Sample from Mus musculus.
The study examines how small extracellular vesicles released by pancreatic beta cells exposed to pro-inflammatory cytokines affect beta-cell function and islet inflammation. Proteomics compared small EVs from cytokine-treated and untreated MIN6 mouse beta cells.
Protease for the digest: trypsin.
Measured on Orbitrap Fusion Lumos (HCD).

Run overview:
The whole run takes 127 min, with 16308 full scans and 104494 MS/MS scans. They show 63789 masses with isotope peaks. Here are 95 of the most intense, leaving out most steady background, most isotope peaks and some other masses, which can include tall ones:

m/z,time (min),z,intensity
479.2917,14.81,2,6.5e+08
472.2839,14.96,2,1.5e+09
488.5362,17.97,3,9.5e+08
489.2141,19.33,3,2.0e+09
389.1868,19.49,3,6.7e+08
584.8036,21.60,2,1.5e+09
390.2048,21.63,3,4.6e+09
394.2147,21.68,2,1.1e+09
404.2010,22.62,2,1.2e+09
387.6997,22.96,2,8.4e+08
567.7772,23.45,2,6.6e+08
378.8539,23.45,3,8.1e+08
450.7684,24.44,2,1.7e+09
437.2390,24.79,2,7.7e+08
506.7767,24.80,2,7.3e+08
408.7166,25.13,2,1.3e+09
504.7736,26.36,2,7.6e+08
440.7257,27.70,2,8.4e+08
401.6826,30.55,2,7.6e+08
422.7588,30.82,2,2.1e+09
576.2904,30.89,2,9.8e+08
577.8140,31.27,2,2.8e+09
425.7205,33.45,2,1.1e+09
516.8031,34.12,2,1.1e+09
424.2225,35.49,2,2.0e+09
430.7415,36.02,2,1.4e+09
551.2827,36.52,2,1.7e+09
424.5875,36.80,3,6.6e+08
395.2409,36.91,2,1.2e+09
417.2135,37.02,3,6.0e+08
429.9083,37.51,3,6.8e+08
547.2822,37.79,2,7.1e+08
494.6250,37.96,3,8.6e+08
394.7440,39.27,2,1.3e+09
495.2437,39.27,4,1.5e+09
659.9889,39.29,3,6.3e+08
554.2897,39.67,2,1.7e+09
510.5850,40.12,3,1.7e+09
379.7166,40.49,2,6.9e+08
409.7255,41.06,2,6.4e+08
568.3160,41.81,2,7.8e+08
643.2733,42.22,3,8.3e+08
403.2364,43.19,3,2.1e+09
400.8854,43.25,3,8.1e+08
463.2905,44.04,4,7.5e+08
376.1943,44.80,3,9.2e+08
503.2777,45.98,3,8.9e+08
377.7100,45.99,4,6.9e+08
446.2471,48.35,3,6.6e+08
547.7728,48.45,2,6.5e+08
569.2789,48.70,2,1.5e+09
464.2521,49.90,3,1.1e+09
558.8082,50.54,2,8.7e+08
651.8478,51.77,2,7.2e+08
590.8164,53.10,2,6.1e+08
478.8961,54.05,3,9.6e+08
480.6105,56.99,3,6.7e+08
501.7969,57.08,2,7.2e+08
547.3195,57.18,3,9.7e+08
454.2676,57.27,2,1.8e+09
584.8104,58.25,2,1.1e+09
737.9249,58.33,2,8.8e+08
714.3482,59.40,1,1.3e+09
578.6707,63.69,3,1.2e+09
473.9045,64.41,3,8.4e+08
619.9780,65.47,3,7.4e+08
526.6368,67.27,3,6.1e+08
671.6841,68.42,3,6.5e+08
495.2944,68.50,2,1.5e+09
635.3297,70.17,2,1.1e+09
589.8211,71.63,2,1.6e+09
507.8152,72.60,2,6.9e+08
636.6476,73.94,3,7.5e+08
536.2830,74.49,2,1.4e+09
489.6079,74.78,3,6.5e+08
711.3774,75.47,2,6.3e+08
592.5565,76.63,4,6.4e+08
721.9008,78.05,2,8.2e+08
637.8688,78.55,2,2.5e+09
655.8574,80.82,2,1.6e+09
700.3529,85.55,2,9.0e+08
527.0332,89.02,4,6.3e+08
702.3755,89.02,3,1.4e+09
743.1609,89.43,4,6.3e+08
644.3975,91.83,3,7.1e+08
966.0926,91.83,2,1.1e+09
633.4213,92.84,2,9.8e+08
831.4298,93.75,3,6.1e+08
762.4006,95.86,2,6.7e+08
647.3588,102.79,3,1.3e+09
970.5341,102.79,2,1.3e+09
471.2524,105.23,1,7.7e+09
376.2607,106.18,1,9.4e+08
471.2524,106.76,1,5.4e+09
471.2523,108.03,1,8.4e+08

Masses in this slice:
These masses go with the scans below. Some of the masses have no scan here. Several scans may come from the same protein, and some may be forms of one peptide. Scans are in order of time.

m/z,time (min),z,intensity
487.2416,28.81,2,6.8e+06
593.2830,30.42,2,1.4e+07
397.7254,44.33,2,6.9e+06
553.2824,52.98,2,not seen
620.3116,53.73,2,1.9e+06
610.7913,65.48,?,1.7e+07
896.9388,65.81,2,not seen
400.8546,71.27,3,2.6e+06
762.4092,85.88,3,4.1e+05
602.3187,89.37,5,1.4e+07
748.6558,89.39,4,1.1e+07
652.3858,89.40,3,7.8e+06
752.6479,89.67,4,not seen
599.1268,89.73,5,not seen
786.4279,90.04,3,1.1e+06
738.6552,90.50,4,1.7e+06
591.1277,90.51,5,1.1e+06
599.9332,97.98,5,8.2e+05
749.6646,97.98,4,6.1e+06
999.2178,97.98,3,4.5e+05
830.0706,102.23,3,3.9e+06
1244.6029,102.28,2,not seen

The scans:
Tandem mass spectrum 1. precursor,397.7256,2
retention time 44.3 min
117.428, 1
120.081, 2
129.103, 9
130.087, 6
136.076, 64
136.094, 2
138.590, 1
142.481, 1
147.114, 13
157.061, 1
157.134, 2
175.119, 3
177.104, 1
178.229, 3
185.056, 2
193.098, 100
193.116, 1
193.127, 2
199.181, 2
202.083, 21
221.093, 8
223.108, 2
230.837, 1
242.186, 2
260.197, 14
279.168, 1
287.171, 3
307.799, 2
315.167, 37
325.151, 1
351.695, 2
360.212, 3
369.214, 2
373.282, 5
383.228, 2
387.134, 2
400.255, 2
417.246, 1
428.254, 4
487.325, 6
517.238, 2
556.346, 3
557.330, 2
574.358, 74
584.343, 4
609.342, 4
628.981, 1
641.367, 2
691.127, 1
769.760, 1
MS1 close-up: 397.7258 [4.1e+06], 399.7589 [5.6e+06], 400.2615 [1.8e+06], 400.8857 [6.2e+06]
Fragment assignments:
147.114: y_1
260.197: y_2
373.282: y_3
487.325: y_4
574.358: y_5
369.214: y_6++
221.093: b_2
129.103: y_1-H2O
130.087: y_1-NH3
242.186: y_2-H2O
556.346: y_5-H2O
557.330: y_5-NH3
279.168: y_5-NH3++
360.212: y_6-H2O++
517.238: b_5-H2O
193.098: a_2
202.083: internal SN
315.167: internal SNL
428.254: internal SNLL
136.076: Y immonium
Putative peptide: GYSNLLK (highly likely)

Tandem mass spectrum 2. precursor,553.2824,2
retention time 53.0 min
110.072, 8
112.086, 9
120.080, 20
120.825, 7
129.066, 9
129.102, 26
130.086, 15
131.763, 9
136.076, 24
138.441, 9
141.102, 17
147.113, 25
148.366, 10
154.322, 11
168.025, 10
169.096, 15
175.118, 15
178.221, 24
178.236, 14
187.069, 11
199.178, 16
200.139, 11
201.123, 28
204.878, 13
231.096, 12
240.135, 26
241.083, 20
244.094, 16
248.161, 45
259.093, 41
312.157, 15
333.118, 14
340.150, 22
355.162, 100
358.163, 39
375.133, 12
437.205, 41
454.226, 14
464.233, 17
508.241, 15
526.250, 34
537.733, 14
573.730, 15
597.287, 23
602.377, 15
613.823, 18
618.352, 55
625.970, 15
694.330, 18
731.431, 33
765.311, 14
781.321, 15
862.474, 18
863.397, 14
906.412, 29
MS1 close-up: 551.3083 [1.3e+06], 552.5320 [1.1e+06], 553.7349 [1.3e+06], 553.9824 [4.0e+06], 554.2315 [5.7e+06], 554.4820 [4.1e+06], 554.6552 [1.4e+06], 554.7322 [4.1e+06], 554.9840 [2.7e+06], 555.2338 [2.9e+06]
Fragment assignments:
147.113: y_1
248.161: y_2
618.352: y_6
731.431: y_7
862.474: y_8
244.094: b_2
375.133: b_3
129.102: y_1-H2O
130.086: y_1-NH3
Putative peptide: ENMLGDVVTK (almost certain)

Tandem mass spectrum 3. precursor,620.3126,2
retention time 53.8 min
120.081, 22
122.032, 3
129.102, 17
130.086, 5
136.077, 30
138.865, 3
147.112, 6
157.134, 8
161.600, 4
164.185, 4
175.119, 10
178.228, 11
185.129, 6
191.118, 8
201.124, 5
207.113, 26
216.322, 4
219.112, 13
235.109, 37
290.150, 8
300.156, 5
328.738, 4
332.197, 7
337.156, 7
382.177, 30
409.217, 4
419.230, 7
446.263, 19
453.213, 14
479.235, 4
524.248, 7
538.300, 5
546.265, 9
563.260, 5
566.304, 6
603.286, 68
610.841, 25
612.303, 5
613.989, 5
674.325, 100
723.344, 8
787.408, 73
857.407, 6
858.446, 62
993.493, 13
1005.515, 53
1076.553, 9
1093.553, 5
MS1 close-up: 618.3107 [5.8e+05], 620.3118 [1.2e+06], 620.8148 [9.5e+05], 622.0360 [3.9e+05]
Fragment assignments:
175.119: y_1
546.265: y_4
603.286: y_5
674.325: y_6
787.408: y_7
858.446: y_8
1005.515: y_9
1076.553: y_10
235.109: b_2
382.177: b_3
453.213: b_4
566.304: b_5
207.113: a_2
538.300: a_5
157.134: internal AL-CO
185.129: internal AL
191.118: internal AF-CO
219.112: internal AF
290.150: internal AFA
332.197: internal FAL
120.081: F immonium
136.077: Y immonium
Putative peptide: YAFALAGNQER (almost certain)

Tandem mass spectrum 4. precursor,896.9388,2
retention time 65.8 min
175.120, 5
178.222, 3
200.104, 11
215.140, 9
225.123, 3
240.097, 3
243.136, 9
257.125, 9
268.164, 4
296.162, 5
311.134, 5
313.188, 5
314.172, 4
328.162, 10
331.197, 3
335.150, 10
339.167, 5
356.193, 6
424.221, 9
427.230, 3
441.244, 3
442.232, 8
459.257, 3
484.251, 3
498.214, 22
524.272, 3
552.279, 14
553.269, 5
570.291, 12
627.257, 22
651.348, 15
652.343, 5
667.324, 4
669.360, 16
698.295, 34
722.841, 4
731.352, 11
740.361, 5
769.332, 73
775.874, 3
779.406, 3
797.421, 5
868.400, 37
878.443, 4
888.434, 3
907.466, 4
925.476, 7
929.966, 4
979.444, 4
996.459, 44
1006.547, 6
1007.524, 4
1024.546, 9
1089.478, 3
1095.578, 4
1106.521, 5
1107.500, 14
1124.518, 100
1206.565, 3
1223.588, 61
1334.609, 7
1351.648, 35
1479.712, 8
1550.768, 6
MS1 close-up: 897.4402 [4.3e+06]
Fragment assignments:
175.120: y_1
335.150: y_2
498.214: y_3
627.257: y_4
698.295: y_5
769.332: y_6
868.400: y_7
996.459: y_8
1124.518: y_9
1223.588: y_10
1351.648: y_11
1479.712: y_12
740.361: y_12++
775.874: y_13++
243.136: b_2
314.172: b_3
442.232: b_4
570.291: b_5
669.360: b_6
797.421: b_7
925.476: b_8
1024.546: b_9
1095.578: b_10
1107.500: y_9-NH3
1206.565: y_10-NH3
1334.609: y_11-NH3
667.324: y_11-H2O++
731.352: y_12-H2O++
225.123: b_2-H2O
296.162: b_3-H2O
424.221: b_4-H2O
552.279: b_5-H2O
553.269: b_5-NH3
651.348: b_6-H2O
779.406: b_7-H2O
907.466: b_8-H2O
1007.524: b_9-NH3
215.140: a_2
888.434: p-NH3++
200.104: internal AQ
257.125: internal QQ
313.188: internal LAQ
328.162: internal AQQ
356.193: internal QQV
427.230: internal AQQV
441.244: internal LAQQ
484.251: internal QQVQ
Putative peptide: ELAQQVQQVAAEYC(cam)R (almost certain)

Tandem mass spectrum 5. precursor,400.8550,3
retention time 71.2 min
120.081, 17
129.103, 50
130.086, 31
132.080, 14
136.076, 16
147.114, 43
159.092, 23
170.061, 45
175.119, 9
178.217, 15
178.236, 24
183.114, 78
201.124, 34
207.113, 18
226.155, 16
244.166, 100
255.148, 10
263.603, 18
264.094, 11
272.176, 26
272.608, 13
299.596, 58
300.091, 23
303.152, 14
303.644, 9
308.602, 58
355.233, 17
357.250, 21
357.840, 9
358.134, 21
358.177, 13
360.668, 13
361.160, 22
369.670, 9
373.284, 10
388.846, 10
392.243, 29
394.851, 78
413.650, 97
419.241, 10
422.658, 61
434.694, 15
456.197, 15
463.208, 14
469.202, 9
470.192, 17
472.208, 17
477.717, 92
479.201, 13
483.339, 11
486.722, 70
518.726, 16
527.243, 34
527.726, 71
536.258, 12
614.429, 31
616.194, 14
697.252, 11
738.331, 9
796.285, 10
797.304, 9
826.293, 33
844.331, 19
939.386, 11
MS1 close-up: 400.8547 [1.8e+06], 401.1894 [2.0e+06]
Fragment assignments:
147.114: y_1
244.166: y_2
357.250: y_3
738.331: y_6
369.670: y_6++
486.722: y_8++
536.258: y_9++
357.840: y_9+++
616.194: b_5
129.103: y_1-H2O
130.086: y_1-NH3
226.155: y_2-H2O
360.668: y_6-H2O++
361.160: y_6-NH3++
434.694: y_7-NH3++
477.717: y_8-H2O++
697.252: b_6-H2O
826.293: b_7-H2O
939.386: b_8-H2O
201.124: a_2
394.851: p-H2O+++
120.081: F immonium
Putative peptide: EVSFDVELPK, carrying a calcium ion in place of two protons (+37.947 Da) at an undetermined site (highly likely)

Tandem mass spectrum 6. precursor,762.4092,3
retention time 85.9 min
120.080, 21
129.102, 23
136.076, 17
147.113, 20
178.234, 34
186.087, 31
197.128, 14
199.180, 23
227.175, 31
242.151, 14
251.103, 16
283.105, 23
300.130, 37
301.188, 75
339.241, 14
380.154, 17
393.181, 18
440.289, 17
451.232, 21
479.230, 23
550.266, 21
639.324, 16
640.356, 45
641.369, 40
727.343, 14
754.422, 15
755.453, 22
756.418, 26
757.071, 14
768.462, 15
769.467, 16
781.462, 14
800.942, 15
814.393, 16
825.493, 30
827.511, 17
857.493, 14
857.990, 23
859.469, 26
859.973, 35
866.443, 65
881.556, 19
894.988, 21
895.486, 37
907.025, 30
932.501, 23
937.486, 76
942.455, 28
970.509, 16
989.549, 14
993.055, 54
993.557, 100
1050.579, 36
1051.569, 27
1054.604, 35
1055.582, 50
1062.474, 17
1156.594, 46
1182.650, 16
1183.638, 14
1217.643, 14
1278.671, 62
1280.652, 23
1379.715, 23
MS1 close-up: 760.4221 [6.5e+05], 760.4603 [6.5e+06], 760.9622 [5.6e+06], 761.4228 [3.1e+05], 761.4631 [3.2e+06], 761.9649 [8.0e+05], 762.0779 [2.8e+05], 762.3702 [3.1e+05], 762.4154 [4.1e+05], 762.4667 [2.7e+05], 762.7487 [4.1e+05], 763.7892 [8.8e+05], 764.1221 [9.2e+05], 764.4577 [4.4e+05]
Fragment assignments:
147.113: y_1
393.181: y_3
639.324: y_5
866.443: y_8
937.486: y_9
1050.579: y_10
1278.671: y_12
1379.715: y_13
859.469: y_16++
894.988: y_17++
993.055: y_19++
129.102: y_1-H2O
283.105: b_3-H2O
380.154: b_4-H2O
479.230: b_5-H2O
550.266: b_6-H2O
989.549: b_10-H2O
1217.643: b_12-H2O
186.087: internal AGG
242.151: internal IAG
339.241: internal PIK
440.289: internal PIKT
120.080: F immonium
859.973: y_16++ isotope
895.486: y_17++ isotope
993.557: y_19++ isotope
Putative peptide: Q(deam)GNPVAPIKTPMIAGGLFVMDK (about even); or QGN(deam)PVAPIKTPMIAGGLFVMDK (less likely); or QGNPVAPIKTPMIAGGLFVMDK at M+1 (less likely)
The 1 Da shift has two readings: isotope or deamidation.

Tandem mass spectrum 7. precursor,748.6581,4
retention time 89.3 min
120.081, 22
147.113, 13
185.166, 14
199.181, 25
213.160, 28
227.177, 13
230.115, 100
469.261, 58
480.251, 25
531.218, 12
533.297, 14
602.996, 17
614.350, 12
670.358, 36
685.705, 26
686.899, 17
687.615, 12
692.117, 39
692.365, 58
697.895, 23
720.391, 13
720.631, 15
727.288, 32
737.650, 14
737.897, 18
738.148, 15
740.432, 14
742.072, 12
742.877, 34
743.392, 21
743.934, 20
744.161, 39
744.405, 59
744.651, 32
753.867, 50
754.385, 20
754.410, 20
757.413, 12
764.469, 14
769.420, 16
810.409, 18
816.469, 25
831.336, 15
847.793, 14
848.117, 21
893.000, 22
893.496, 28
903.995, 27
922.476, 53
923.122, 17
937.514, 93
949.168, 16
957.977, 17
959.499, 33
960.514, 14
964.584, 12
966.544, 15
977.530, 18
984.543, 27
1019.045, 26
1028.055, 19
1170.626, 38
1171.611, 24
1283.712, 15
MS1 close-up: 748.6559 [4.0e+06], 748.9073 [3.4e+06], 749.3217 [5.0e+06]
Fragment assignments:
147.113: y_1
533.297: y_5
670.358: y_6
769.420: y_7
937.514: y_9
469.261: y_9++
753.867: y_14++
810.409: y_15++
957.977: y_18++
743.392: y_21+++
847.793: y_24+++
922.476: y_26+++
692.117: y_26++++
227.177: b_2
764.469: b_7
964.584: b_9
686.899: b_13++
903.995: b_17++
602.996: b_17+++
977.530: b_18++
1028.055: b_19++
685.705: b_19+++
949.168: b_27+++
1019.045: b_19-H2O++
199.181: a_2
744.161: p-H2O++++
744.405: p-NH3++++
185.166: internal LV-CO
213.160: internal LV
120.081: F immonium
692.365: y_26++++ isotope
744.651: p-NH3++++ isotope
Putative peptide: LLSHSLLVTLASHLPSDFTPAVHASLDK plus a sodium ion in place of a proton (+21.982 Da), site not determined (highly likely)

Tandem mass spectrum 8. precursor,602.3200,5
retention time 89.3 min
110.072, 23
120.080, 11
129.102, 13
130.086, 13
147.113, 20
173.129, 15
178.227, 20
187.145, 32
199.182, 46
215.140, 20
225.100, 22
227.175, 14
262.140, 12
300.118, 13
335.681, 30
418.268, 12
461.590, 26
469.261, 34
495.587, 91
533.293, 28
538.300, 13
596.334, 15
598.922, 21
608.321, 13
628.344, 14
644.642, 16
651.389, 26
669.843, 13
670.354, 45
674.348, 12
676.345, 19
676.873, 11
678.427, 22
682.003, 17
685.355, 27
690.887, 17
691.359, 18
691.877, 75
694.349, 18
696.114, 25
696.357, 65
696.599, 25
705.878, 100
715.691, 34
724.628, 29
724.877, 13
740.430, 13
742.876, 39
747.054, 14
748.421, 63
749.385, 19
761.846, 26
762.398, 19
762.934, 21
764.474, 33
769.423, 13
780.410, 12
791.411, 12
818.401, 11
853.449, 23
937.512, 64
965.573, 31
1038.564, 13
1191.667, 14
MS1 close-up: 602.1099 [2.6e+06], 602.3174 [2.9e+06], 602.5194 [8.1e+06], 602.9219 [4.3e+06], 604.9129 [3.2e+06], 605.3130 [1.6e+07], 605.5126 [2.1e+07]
Fragment assignments: none
Putative peptide: unassigned

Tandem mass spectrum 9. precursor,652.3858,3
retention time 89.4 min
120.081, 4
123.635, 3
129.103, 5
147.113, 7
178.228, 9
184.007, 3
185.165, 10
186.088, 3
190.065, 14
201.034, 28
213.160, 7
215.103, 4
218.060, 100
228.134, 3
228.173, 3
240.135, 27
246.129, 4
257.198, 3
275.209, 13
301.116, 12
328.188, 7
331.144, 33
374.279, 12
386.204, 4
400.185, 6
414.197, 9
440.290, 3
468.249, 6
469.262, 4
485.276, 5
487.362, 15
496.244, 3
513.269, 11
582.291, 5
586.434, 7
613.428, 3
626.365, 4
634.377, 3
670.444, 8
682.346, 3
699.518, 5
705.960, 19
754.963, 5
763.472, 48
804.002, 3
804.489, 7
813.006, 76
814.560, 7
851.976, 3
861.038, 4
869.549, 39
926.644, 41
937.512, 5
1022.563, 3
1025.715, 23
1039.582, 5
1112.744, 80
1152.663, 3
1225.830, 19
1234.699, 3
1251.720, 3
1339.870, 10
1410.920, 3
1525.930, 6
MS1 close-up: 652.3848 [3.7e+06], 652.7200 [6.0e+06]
Fragment assignments:
147.113: y_1
275.209: y_2
374.279: y_3
487.362: y_4
586.434: y_5
699.518: y_6
926.644: y_8
1025.715: y_9
1112.744: y_10
1225.830: y_11
1339.870: y_12
670.444: y_12++
1410.920: y_13
705.960: y_13++
1525.930: y_14
763.472: y_14++
813.006: y_15++
869.549: y_16++
218.060: b_2
331.144: b_3
129.103: y_1-H2O
257.198: y_2-H2O
754.963: y_14-NH3++
804.002: y_15-H2O++
804.489: y_15-NH3++
861.038: y_16-NH3++
190.065: a_2
185.165: internal IV-CO
186.088: internal AN
213.160: internal IV
215.103: internal VD
228.134: internal NL
228.173: internal VK
301.116: internal DAN
328.188: internal IVD
386.204: internal ANLS
400.185: internal VDAN
414.197: internal DANL
440.290: internal VLNL
Putative peptide: GC(cam)IVDANLSVLNLVIVKK (almost certain)

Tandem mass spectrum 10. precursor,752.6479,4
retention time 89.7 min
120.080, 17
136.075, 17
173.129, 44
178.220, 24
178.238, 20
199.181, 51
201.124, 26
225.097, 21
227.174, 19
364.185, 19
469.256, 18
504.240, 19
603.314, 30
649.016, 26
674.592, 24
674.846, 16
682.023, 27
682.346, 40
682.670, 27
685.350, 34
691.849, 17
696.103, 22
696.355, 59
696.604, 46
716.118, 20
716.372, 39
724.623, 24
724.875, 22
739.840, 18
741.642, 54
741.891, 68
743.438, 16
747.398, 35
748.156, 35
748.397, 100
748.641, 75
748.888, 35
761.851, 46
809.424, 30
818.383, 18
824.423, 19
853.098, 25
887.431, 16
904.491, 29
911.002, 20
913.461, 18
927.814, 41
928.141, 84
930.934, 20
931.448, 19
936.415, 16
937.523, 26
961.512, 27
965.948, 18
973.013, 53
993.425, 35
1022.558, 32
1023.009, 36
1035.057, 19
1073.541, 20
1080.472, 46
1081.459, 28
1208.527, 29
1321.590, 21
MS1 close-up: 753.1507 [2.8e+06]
Fragment assignments:
469.256: y_9++
761.851: y_14++
818.383: y_15++
965.948: y_18++
853.098: y_24+++
696.103: y_26++++
227.174: b_2
743.438: b_14++
199.181: a_2
120.080: F immonium
696.355: y_26++++ isotope
696.604: y_26++++ 2nd isotope
Putative peptide: LLSHSLLVTLASHLPSDFTPAVHASLDK, carrying a calcium ion in place of two protons (+37.947 Da) at an undetermined site (less likely)

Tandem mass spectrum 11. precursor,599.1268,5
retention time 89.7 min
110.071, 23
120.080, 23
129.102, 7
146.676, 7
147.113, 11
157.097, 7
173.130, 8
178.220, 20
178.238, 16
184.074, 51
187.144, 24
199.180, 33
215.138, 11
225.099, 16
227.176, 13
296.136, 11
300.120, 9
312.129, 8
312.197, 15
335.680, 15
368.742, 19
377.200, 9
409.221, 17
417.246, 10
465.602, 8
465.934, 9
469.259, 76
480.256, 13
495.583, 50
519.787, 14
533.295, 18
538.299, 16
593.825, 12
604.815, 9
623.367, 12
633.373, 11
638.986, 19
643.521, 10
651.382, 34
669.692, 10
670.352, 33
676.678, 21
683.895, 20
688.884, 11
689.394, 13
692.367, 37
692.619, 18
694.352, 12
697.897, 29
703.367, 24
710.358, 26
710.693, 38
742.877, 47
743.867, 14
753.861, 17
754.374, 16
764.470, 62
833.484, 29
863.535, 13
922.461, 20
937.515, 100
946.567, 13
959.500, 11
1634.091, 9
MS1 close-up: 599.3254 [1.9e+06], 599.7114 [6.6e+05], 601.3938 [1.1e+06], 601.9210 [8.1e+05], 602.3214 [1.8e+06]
The same neutral mass and time as scan 7, whose b_2, b_7, y_5, y_6, y_9, y_9++, y_14++ and y_26+++ are here too. So it is probably the same peptide, though this scan can't settle it alone.
Fragment assignments: none
Putative peptide: unidentified

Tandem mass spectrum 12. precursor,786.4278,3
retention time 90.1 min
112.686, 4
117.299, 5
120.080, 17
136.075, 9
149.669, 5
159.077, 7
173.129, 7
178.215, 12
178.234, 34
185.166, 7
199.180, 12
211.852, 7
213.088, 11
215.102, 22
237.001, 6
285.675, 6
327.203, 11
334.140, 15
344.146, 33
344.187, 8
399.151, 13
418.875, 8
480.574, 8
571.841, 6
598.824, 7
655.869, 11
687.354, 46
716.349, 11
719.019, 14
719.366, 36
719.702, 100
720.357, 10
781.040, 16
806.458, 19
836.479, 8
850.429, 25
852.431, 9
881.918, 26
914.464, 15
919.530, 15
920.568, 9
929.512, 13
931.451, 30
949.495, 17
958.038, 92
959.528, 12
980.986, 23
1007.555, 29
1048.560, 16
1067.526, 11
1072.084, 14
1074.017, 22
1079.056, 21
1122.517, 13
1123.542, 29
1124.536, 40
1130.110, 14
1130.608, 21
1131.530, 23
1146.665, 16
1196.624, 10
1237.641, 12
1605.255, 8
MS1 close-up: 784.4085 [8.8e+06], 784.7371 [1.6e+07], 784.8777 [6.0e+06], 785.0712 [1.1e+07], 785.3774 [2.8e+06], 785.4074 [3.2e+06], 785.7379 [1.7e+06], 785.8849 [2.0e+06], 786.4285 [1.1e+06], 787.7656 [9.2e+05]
Fragment assignments:
687.354: y_5
344.187: y_5++
850.429: y_6
949.495: y_7
1048.560: y_8
836.479: y_14++
929.512: y_16++
958.038: y_17++
1007.555: y_18++
1072.084: y_19++
215.102: b_2
344.146: b_3
1196.624: b_12
598.824: b_12++
136.075: Y immonium
Putative peptide: VDEVGGEALGRLLVVYPWTQR (almost certain)

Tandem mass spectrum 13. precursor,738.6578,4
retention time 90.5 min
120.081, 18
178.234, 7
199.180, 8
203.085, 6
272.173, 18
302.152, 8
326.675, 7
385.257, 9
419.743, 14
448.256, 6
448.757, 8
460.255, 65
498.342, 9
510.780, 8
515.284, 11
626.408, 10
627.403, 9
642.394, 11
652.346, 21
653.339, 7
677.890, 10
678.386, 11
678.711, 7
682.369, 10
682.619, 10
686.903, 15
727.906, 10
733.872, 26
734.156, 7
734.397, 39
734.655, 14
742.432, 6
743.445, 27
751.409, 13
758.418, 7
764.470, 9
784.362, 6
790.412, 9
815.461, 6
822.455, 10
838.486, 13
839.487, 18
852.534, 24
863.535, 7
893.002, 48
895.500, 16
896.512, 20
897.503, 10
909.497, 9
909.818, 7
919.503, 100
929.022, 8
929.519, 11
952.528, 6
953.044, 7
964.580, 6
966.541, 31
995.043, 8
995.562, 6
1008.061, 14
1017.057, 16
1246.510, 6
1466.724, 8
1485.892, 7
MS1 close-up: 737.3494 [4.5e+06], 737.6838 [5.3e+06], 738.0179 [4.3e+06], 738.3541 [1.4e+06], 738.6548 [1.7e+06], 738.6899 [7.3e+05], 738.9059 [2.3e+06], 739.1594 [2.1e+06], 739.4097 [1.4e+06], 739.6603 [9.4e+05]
Fragment assignments: none
Putative peptide: unidentified

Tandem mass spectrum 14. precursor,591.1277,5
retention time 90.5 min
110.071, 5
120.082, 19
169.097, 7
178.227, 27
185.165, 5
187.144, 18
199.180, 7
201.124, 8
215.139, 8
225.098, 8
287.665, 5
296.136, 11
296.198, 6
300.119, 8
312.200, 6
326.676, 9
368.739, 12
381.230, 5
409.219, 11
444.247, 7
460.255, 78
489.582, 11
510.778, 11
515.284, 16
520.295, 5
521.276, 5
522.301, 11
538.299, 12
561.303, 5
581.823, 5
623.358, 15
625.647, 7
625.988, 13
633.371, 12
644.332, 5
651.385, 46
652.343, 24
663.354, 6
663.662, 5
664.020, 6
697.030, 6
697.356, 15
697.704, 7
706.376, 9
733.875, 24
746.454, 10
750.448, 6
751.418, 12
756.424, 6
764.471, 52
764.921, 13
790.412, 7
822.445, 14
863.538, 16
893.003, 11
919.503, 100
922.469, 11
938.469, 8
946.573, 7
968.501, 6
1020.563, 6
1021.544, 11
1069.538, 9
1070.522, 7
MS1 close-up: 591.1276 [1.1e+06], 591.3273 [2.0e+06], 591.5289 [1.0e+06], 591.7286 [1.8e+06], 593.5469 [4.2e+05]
Relative to scan 7, the neutral mass is about 40.00 Da lighter. Recurring here: scan 7's b_7. Shifted by that mass, divided by the ion's charge: scan 7's y_14++ to 733.875, y_15++ to 790.412.
Fragment assignments:
444.247: y_4
515.284: y_5
652.343: y_6
326.676: y_6++
751.418: y_7
822.445: y_8
919.503: y_9
460.255: y_9++
510.778: y_10++
733.875: y_14++
489.582: y_14+++
790.412: y_15++
625.647: y_18+++
663.354: y_19+++
697.030: y_20+++
538.299: b_5
651.385: b_6
764.471: b_7
863.538: b_8
893.003: b_17++
296.198: b_3-H2O
520.295: b_5-H2O
633.371: b_6-H2O
746.454: b_7-H2O
946.573: b_9-H2O
199.180: a_2
169.097: internal PA
187.144: internal TL-CO
201.124: internal LS
215.139: internal TL
225.098: internal SH
296.136: internal ASH
300.119: internal PSD
409.219: internal LASH
110.071: H immonium
120.082: F immonium
625.988: y_18+++ isotope
Putative peptide: LLSHSLLVTLASHLPSDFTPAVHASLD(-h2o)K (about even); or LLSHSLLVTLASHLPSDFTPAVHAS(-h2o)LDK (less likely)
Same sequence; the site is what is uncertain.

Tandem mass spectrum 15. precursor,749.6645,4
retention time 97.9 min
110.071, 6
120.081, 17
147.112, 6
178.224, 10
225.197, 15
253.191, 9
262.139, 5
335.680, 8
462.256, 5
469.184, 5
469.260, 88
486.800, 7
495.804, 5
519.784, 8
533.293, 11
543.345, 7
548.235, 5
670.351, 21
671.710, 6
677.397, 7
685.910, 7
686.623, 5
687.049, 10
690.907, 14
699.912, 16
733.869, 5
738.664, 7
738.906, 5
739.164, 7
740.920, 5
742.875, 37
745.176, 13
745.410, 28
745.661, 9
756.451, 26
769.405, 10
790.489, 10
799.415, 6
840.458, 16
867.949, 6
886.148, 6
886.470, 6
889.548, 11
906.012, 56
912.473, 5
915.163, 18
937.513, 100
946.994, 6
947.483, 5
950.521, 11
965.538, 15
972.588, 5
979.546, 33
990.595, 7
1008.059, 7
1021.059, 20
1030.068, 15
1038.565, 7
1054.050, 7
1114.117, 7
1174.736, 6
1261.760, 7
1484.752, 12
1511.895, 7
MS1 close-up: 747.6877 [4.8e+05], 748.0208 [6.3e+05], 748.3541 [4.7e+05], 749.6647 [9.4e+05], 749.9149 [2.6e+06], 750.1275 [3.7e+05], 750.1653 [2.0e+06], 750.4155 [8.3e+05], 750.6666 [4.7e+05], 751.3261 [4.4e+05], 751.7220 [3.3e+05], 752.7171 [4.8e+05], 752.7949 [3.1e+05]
Compared with scan 7, this peptide measures about 4.03 Da heavier. Recurring here: that scan's y_1, y_5, y_6, y_9 and y_9++. Moved by the same mass, divided by the ion's charge: scan 7's b_17++ to 906.012, b_18++ to 979.546, b_19++ to 1030.068, b_19+++ to 687.049, b_27+++ to 950.521.
Fragment assignments:
147.112: y_1
262.139: y_2
462.256: y_4
533.293: y_5
670.351: y_6
335.680: y_6++
840.458: y_8
937.513: y_9
469.260: y_9++
1038.565: y_10
519.784: y_10++
1484.752: y_14
742.875: y_14++
799.415: y_15++
867.949: y_16++
946.994: y_18++
1054.050: y_20++
886.148: y_25+++
915.163: y_26+++
686.623: y_26++++
253.191: b_2
677.397: b_6
790.489: b_7
889.548: b_8
990.595: b_9
495.804: b_9++
1174.736: b_11
1261.760: b_12
699.912: b_13++
1511.895: b_14
756.451: b_14++
906.012: b_17++
979.546: b_18++
1030.068: b_19++
687.049: b_19+++
1114.117: b_21++
950.521: b_27+++
733.869: y_14-H2O++
972.588: b_9-H2O
486.800: b_9-H2O++
543.345: b_10-H2O++
690.907: b_13-H2O++
1021.059: b_19-H2O++
225.197: a_2
745.410: p-NH3++++
548.235: internal PSDFT
110.071: H immonium
120.081: F immonium
745.661: p-NH3++++ isotope
Putative peptide: (+26)-LLSHSLLVTLASHLPSDFTPAVHASLDK (more likely than not)

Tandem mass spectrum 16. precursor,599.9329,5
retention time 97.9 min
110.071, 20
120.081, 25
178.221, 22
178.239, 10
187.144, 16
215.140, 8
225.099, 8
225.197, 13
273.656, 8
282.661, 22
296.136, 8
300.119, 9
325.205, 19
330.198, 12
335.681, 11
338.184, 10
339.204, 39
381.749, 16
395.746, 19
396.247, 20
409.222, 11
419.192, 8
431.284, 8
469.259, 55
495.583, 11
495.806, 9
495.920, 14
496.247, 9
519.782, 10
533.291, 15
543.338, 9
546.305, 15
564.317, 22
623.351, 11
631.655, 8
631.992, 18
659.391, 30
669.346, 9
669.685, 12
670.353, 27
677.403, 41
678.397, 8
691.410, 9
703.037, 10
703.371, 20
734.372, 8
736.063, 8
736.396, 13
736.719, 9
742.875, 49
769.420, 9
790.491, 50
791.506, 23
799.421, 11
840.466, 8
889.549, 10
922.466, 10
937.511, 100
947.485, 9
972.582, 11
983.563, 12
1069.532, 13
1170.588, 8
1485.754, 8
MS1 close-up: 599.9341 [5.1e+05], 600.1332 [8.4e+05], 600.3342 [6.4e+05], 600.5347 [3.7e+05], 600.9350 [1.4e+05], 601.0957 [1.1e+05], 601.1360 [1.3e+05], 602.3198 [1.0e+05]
Relative to scan 7, the neutral mass is about 4.02 Da heavier. Recurring here: that scan's y_5, y_6, y_7, y_9 and y_9++.
Fragment assignments:
533.291: y_5
670.353: y_6
335.681: y_6++
769.420: y_7
840.466: y_8
937.511: y_9
469.259: y_9++
519.782: y_10++
742.875: y_14++
495.583: y_14+++
799.421: y_15++
631.655: y_18+++
669.346: y_19+++
703.037: y_20+++
736.063: y_21+++
564.317: b_5
282.661: b_5++
677.403: b_6
339.204: b_6++
790.491: b_7
395.746: b_7++
889.549: b_8
495.806: b_9++
734.372: y_14-NH3++
546.305: b_5-H2O
273.656: b_5-H2O++
659.391: b_6-H2O
330.198: b_6-H2O++
972.582: b_9-H2O
543.338: b_10-H2O++
225.197: a_2
187.144: internal TL-CO
215.140: internal TL
225.099: internal SH
296.136: internal ASH
300.119: internal PSD
338.184: internal LSH
409.222: internal LASH
110.071: H immonium
120.081: F immonium
495.920: y_14+++ isotope
631.992: y_18+++ isotope
669.685: y_19+++ isotope
703.371: y_20+++ isotope
736.396: y_21+++ isotope
Putative peptide: (+26)-LLSHSLLVTLASHLPSDFTPAVHASLDK (highly likely)

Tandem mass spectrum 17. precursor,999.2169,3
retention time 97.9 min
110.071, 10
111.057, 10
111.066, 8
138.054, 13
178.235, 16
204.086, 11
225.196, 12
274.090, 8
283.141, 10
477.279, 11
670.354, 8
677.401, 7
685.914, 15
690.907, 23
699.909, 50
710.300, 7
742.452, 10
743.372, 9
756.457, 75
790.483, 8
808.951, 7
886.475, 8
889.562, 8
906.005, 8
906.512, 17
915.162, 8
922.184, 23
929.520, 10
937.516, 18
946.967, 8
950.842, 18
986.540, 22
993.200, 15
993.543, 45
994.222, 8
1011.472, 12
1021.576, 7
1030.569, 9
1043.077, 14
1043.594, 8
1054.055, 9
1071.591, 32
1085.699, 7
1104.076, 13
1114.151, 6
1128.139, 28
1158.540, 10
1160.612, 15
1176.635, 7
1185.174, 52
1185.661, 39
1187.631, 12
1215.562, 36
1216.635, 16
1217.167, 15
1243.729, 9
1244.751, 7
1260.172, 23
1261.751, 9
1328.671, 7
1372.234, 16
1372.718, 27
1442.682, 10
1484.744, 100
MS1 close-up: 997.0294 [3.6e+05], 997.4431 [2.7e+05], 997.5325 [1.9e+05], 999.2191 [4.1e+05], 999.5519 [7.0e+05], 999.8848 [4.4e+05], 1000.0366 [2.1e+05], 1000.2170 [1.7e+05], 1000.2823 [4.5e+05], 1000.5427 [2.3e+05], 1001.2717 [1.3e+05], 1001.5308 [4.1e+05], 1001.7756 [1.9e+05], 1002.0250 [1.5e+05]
Same neutral mass and time as scan 16, whose b_6, b_7, b_8, y_6 and y_9 recur. So this is probably the same peptide, although on its own this scan gives no match.
Fragment assignments: none
Putative peptide: no peptide assigned

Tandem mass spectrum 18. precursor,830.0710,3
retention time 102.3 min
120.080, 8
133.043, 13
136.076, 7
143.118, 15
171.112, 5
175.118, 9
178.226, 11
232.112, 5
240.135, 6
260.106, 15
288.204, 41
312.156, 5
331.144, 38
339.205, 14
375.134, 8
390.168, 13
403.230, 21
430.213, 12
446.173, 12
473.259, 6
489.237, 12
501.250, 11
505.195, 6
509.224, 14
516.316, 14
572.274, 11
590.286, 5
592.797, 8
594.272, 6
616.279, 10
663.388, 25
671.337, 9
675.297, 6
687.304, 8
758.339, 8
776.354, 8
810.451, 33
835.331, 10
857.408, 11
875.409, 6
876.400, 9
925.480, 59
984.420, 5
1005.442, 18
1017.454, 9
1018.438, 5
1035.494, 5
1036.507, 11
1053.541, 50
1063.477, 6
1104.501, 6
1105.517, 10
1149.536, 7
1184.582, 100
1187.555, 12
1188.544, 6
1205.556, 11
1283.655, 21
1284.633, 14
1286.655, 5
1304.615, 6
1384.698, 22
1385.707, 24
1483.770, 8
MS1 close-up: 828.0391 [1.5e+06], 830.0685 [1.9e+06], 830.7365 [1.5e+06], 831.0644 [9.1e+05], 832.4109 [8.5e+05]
Fragment assignments:
175.118: y_1
288.204: y_2
403.230: y_3
516.316: y_4
663.388: y_5
810.451: y_6
925.480: y_7
1053.541: y_8
1184.582: y_9
592.797: y_9++
1283.655: y_10
1384.698: y_11
1483.770: y_12
171.112: b_2
331.144: b_3
430.213: b_4
501.250: b_5
616.279: b_6
876.400: b_8
1005.442: b_9
1104.501: b_10
1205.556: b_11
1304.615: b_12
1036.507: y_8-NH3
1187.555: b_11-H2O
143.118: a_2
473.259: a_5
232.112: internal C(cam)V-CO
260.106: internal C(cam)V
375.134: internal MQD
390.168: internal PYE
446.173: internal C(cam)VAD
489.237: internal PYEV
505.195: internal DPYE
590.286: internal PYEVT
120.080: F immonium
133.043: C(cam) immonium
136.076: Y immonium
1385.707: y_11 isotope
Putative peptide: GIC(cam)VADPYEVTVMQDFFIDLR (almost certain)

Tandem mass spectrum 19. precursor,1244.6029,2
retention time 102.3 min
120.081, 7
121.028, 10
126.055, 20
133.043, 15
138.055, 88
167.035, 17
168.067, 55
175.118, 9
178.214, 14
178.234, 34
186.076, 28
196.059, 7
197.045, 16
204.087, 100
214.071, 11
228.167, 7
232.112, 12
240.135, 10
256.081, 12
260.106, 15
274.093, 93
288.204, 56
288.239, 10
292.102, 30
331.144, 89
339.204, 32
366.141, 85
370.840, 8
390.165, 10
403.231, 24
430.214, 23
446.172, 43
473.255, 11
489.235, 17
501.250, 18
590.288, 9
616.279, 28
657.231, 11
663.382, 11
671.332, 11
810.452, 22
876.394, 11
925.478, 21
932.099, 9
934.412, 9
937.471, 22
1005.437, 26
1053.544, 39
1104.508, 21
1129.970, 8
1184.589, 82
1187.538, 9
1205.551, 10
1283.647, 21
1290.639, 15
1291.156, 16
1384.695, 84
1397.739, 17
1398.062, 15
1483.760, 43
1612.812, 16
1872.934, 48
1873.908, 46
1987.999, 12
Same neutral mass as scan 18, at another charge and at about the same time. The peaks in common include scan 18's y_5, y_6, y_7, y_8, y_9, y_10, y_11 and y_12.
Fragment assignments:
175.118: y_1
288.204: y_2
403.231: y_3
663.382: y_5
810.452: y_6
925.478: y_7
1053.544: y_8
1184.589: y_9
1283.647: y_10
1384.695: y_11
1483.760: y_12
1612.812: y_13
1872.934: y_15
331.144: b_3
430.214: b_4
501.250: b_5
616.279: b_6
876.394: b_8
1005.437: b_9
1104.508: b_10
1205.551: b_11
1187.538: b_11-H2O
473.255: a_5
232.112: internal C(cam)V-CO
260.106: internal C(cam)V
390.165: internal PYE
446.172: internal C(cam)VAD
489.235: internal PYEV
120.081: F immonium
133.043: C(cam) immonium
Putative peptide: GIC(cam)VADPYEVTVMQDFFIDLR (almost certain)

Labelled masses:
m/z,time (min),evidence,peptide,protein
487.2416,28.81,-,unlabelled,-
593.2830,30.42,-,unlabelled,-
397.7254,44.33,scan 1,GYSNLLK,Ddx5
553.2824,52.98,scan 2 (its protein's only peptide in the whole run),ENMLGDVVTK,Samd9l (rests on one peptide)
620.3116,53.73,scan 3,YAFALAGNQER,-
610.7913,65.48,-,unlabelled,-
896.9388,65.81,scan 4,ELAQQVQQVAAEYC(cam)R,Ddx5
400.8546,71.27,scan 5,EVSFDVELPK + a calcium ion in place of two protons (+37.947 Da) (site open),-
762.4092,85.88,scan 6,Q(deam)GNPVAPIKTPMIAGGLFVMDK (uncertain),Galnt2
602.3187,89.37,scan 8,unlabelled,-
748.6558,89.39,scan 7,"LLSHSLLVTLASHLPSDFTPAVHASLDK plus a sodium ion in place of a proton (+21.982 Da), site not determined",-
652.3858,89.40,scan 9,GC(cam)IVDANLSVLNLVIVKK,Rps6
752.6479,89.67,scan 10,LLSHSLLVTLASHLPSDFTPAVHASLDK with a calcium ion in place of two protons (+37.947 Da); the site is not settled (only a guess),-
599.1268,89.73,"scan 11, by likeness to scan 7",LLSHSLLVTLASHLPSDFTPAVHASLDK with a sodium ion in place of a proton (+21.982 Da) (unlocalised),-
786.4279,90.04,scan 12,VDEVGGEALGRLLVVYPWTQR,-
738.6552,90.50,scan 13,unlabelled,-
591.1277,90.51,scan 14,LLSHSLLVTLASHLPSDFTPAVHASLD(-h2o)K (site uncertain),-
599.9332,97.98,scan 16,(+26)-LLSHSLLVTLASHLPSDFTPAVHASLDK,-
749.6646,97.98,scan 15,(+26)-LLSHSLLVTLASHLPSDFTPAVHASLDK (uncertain),-
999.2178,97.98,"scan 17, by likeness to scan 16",(+26)-LLSHSLLVTLASHLPSDFTPAVHASLDK,-
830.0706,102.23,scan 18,GIC(cam)VADPYEVTVMQDFFIDLR,-
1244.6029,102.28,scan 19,GIC(cam)VADPYEVTVMQDFFIDLR,-

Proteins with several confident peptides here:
- Scans 1 and 4: 2 peptides of Probable ATP-dependent RNA helicase DDX5 (Ddx5, Q61656). These scans cover residues 178-192 and 517-523 of its 614 residues.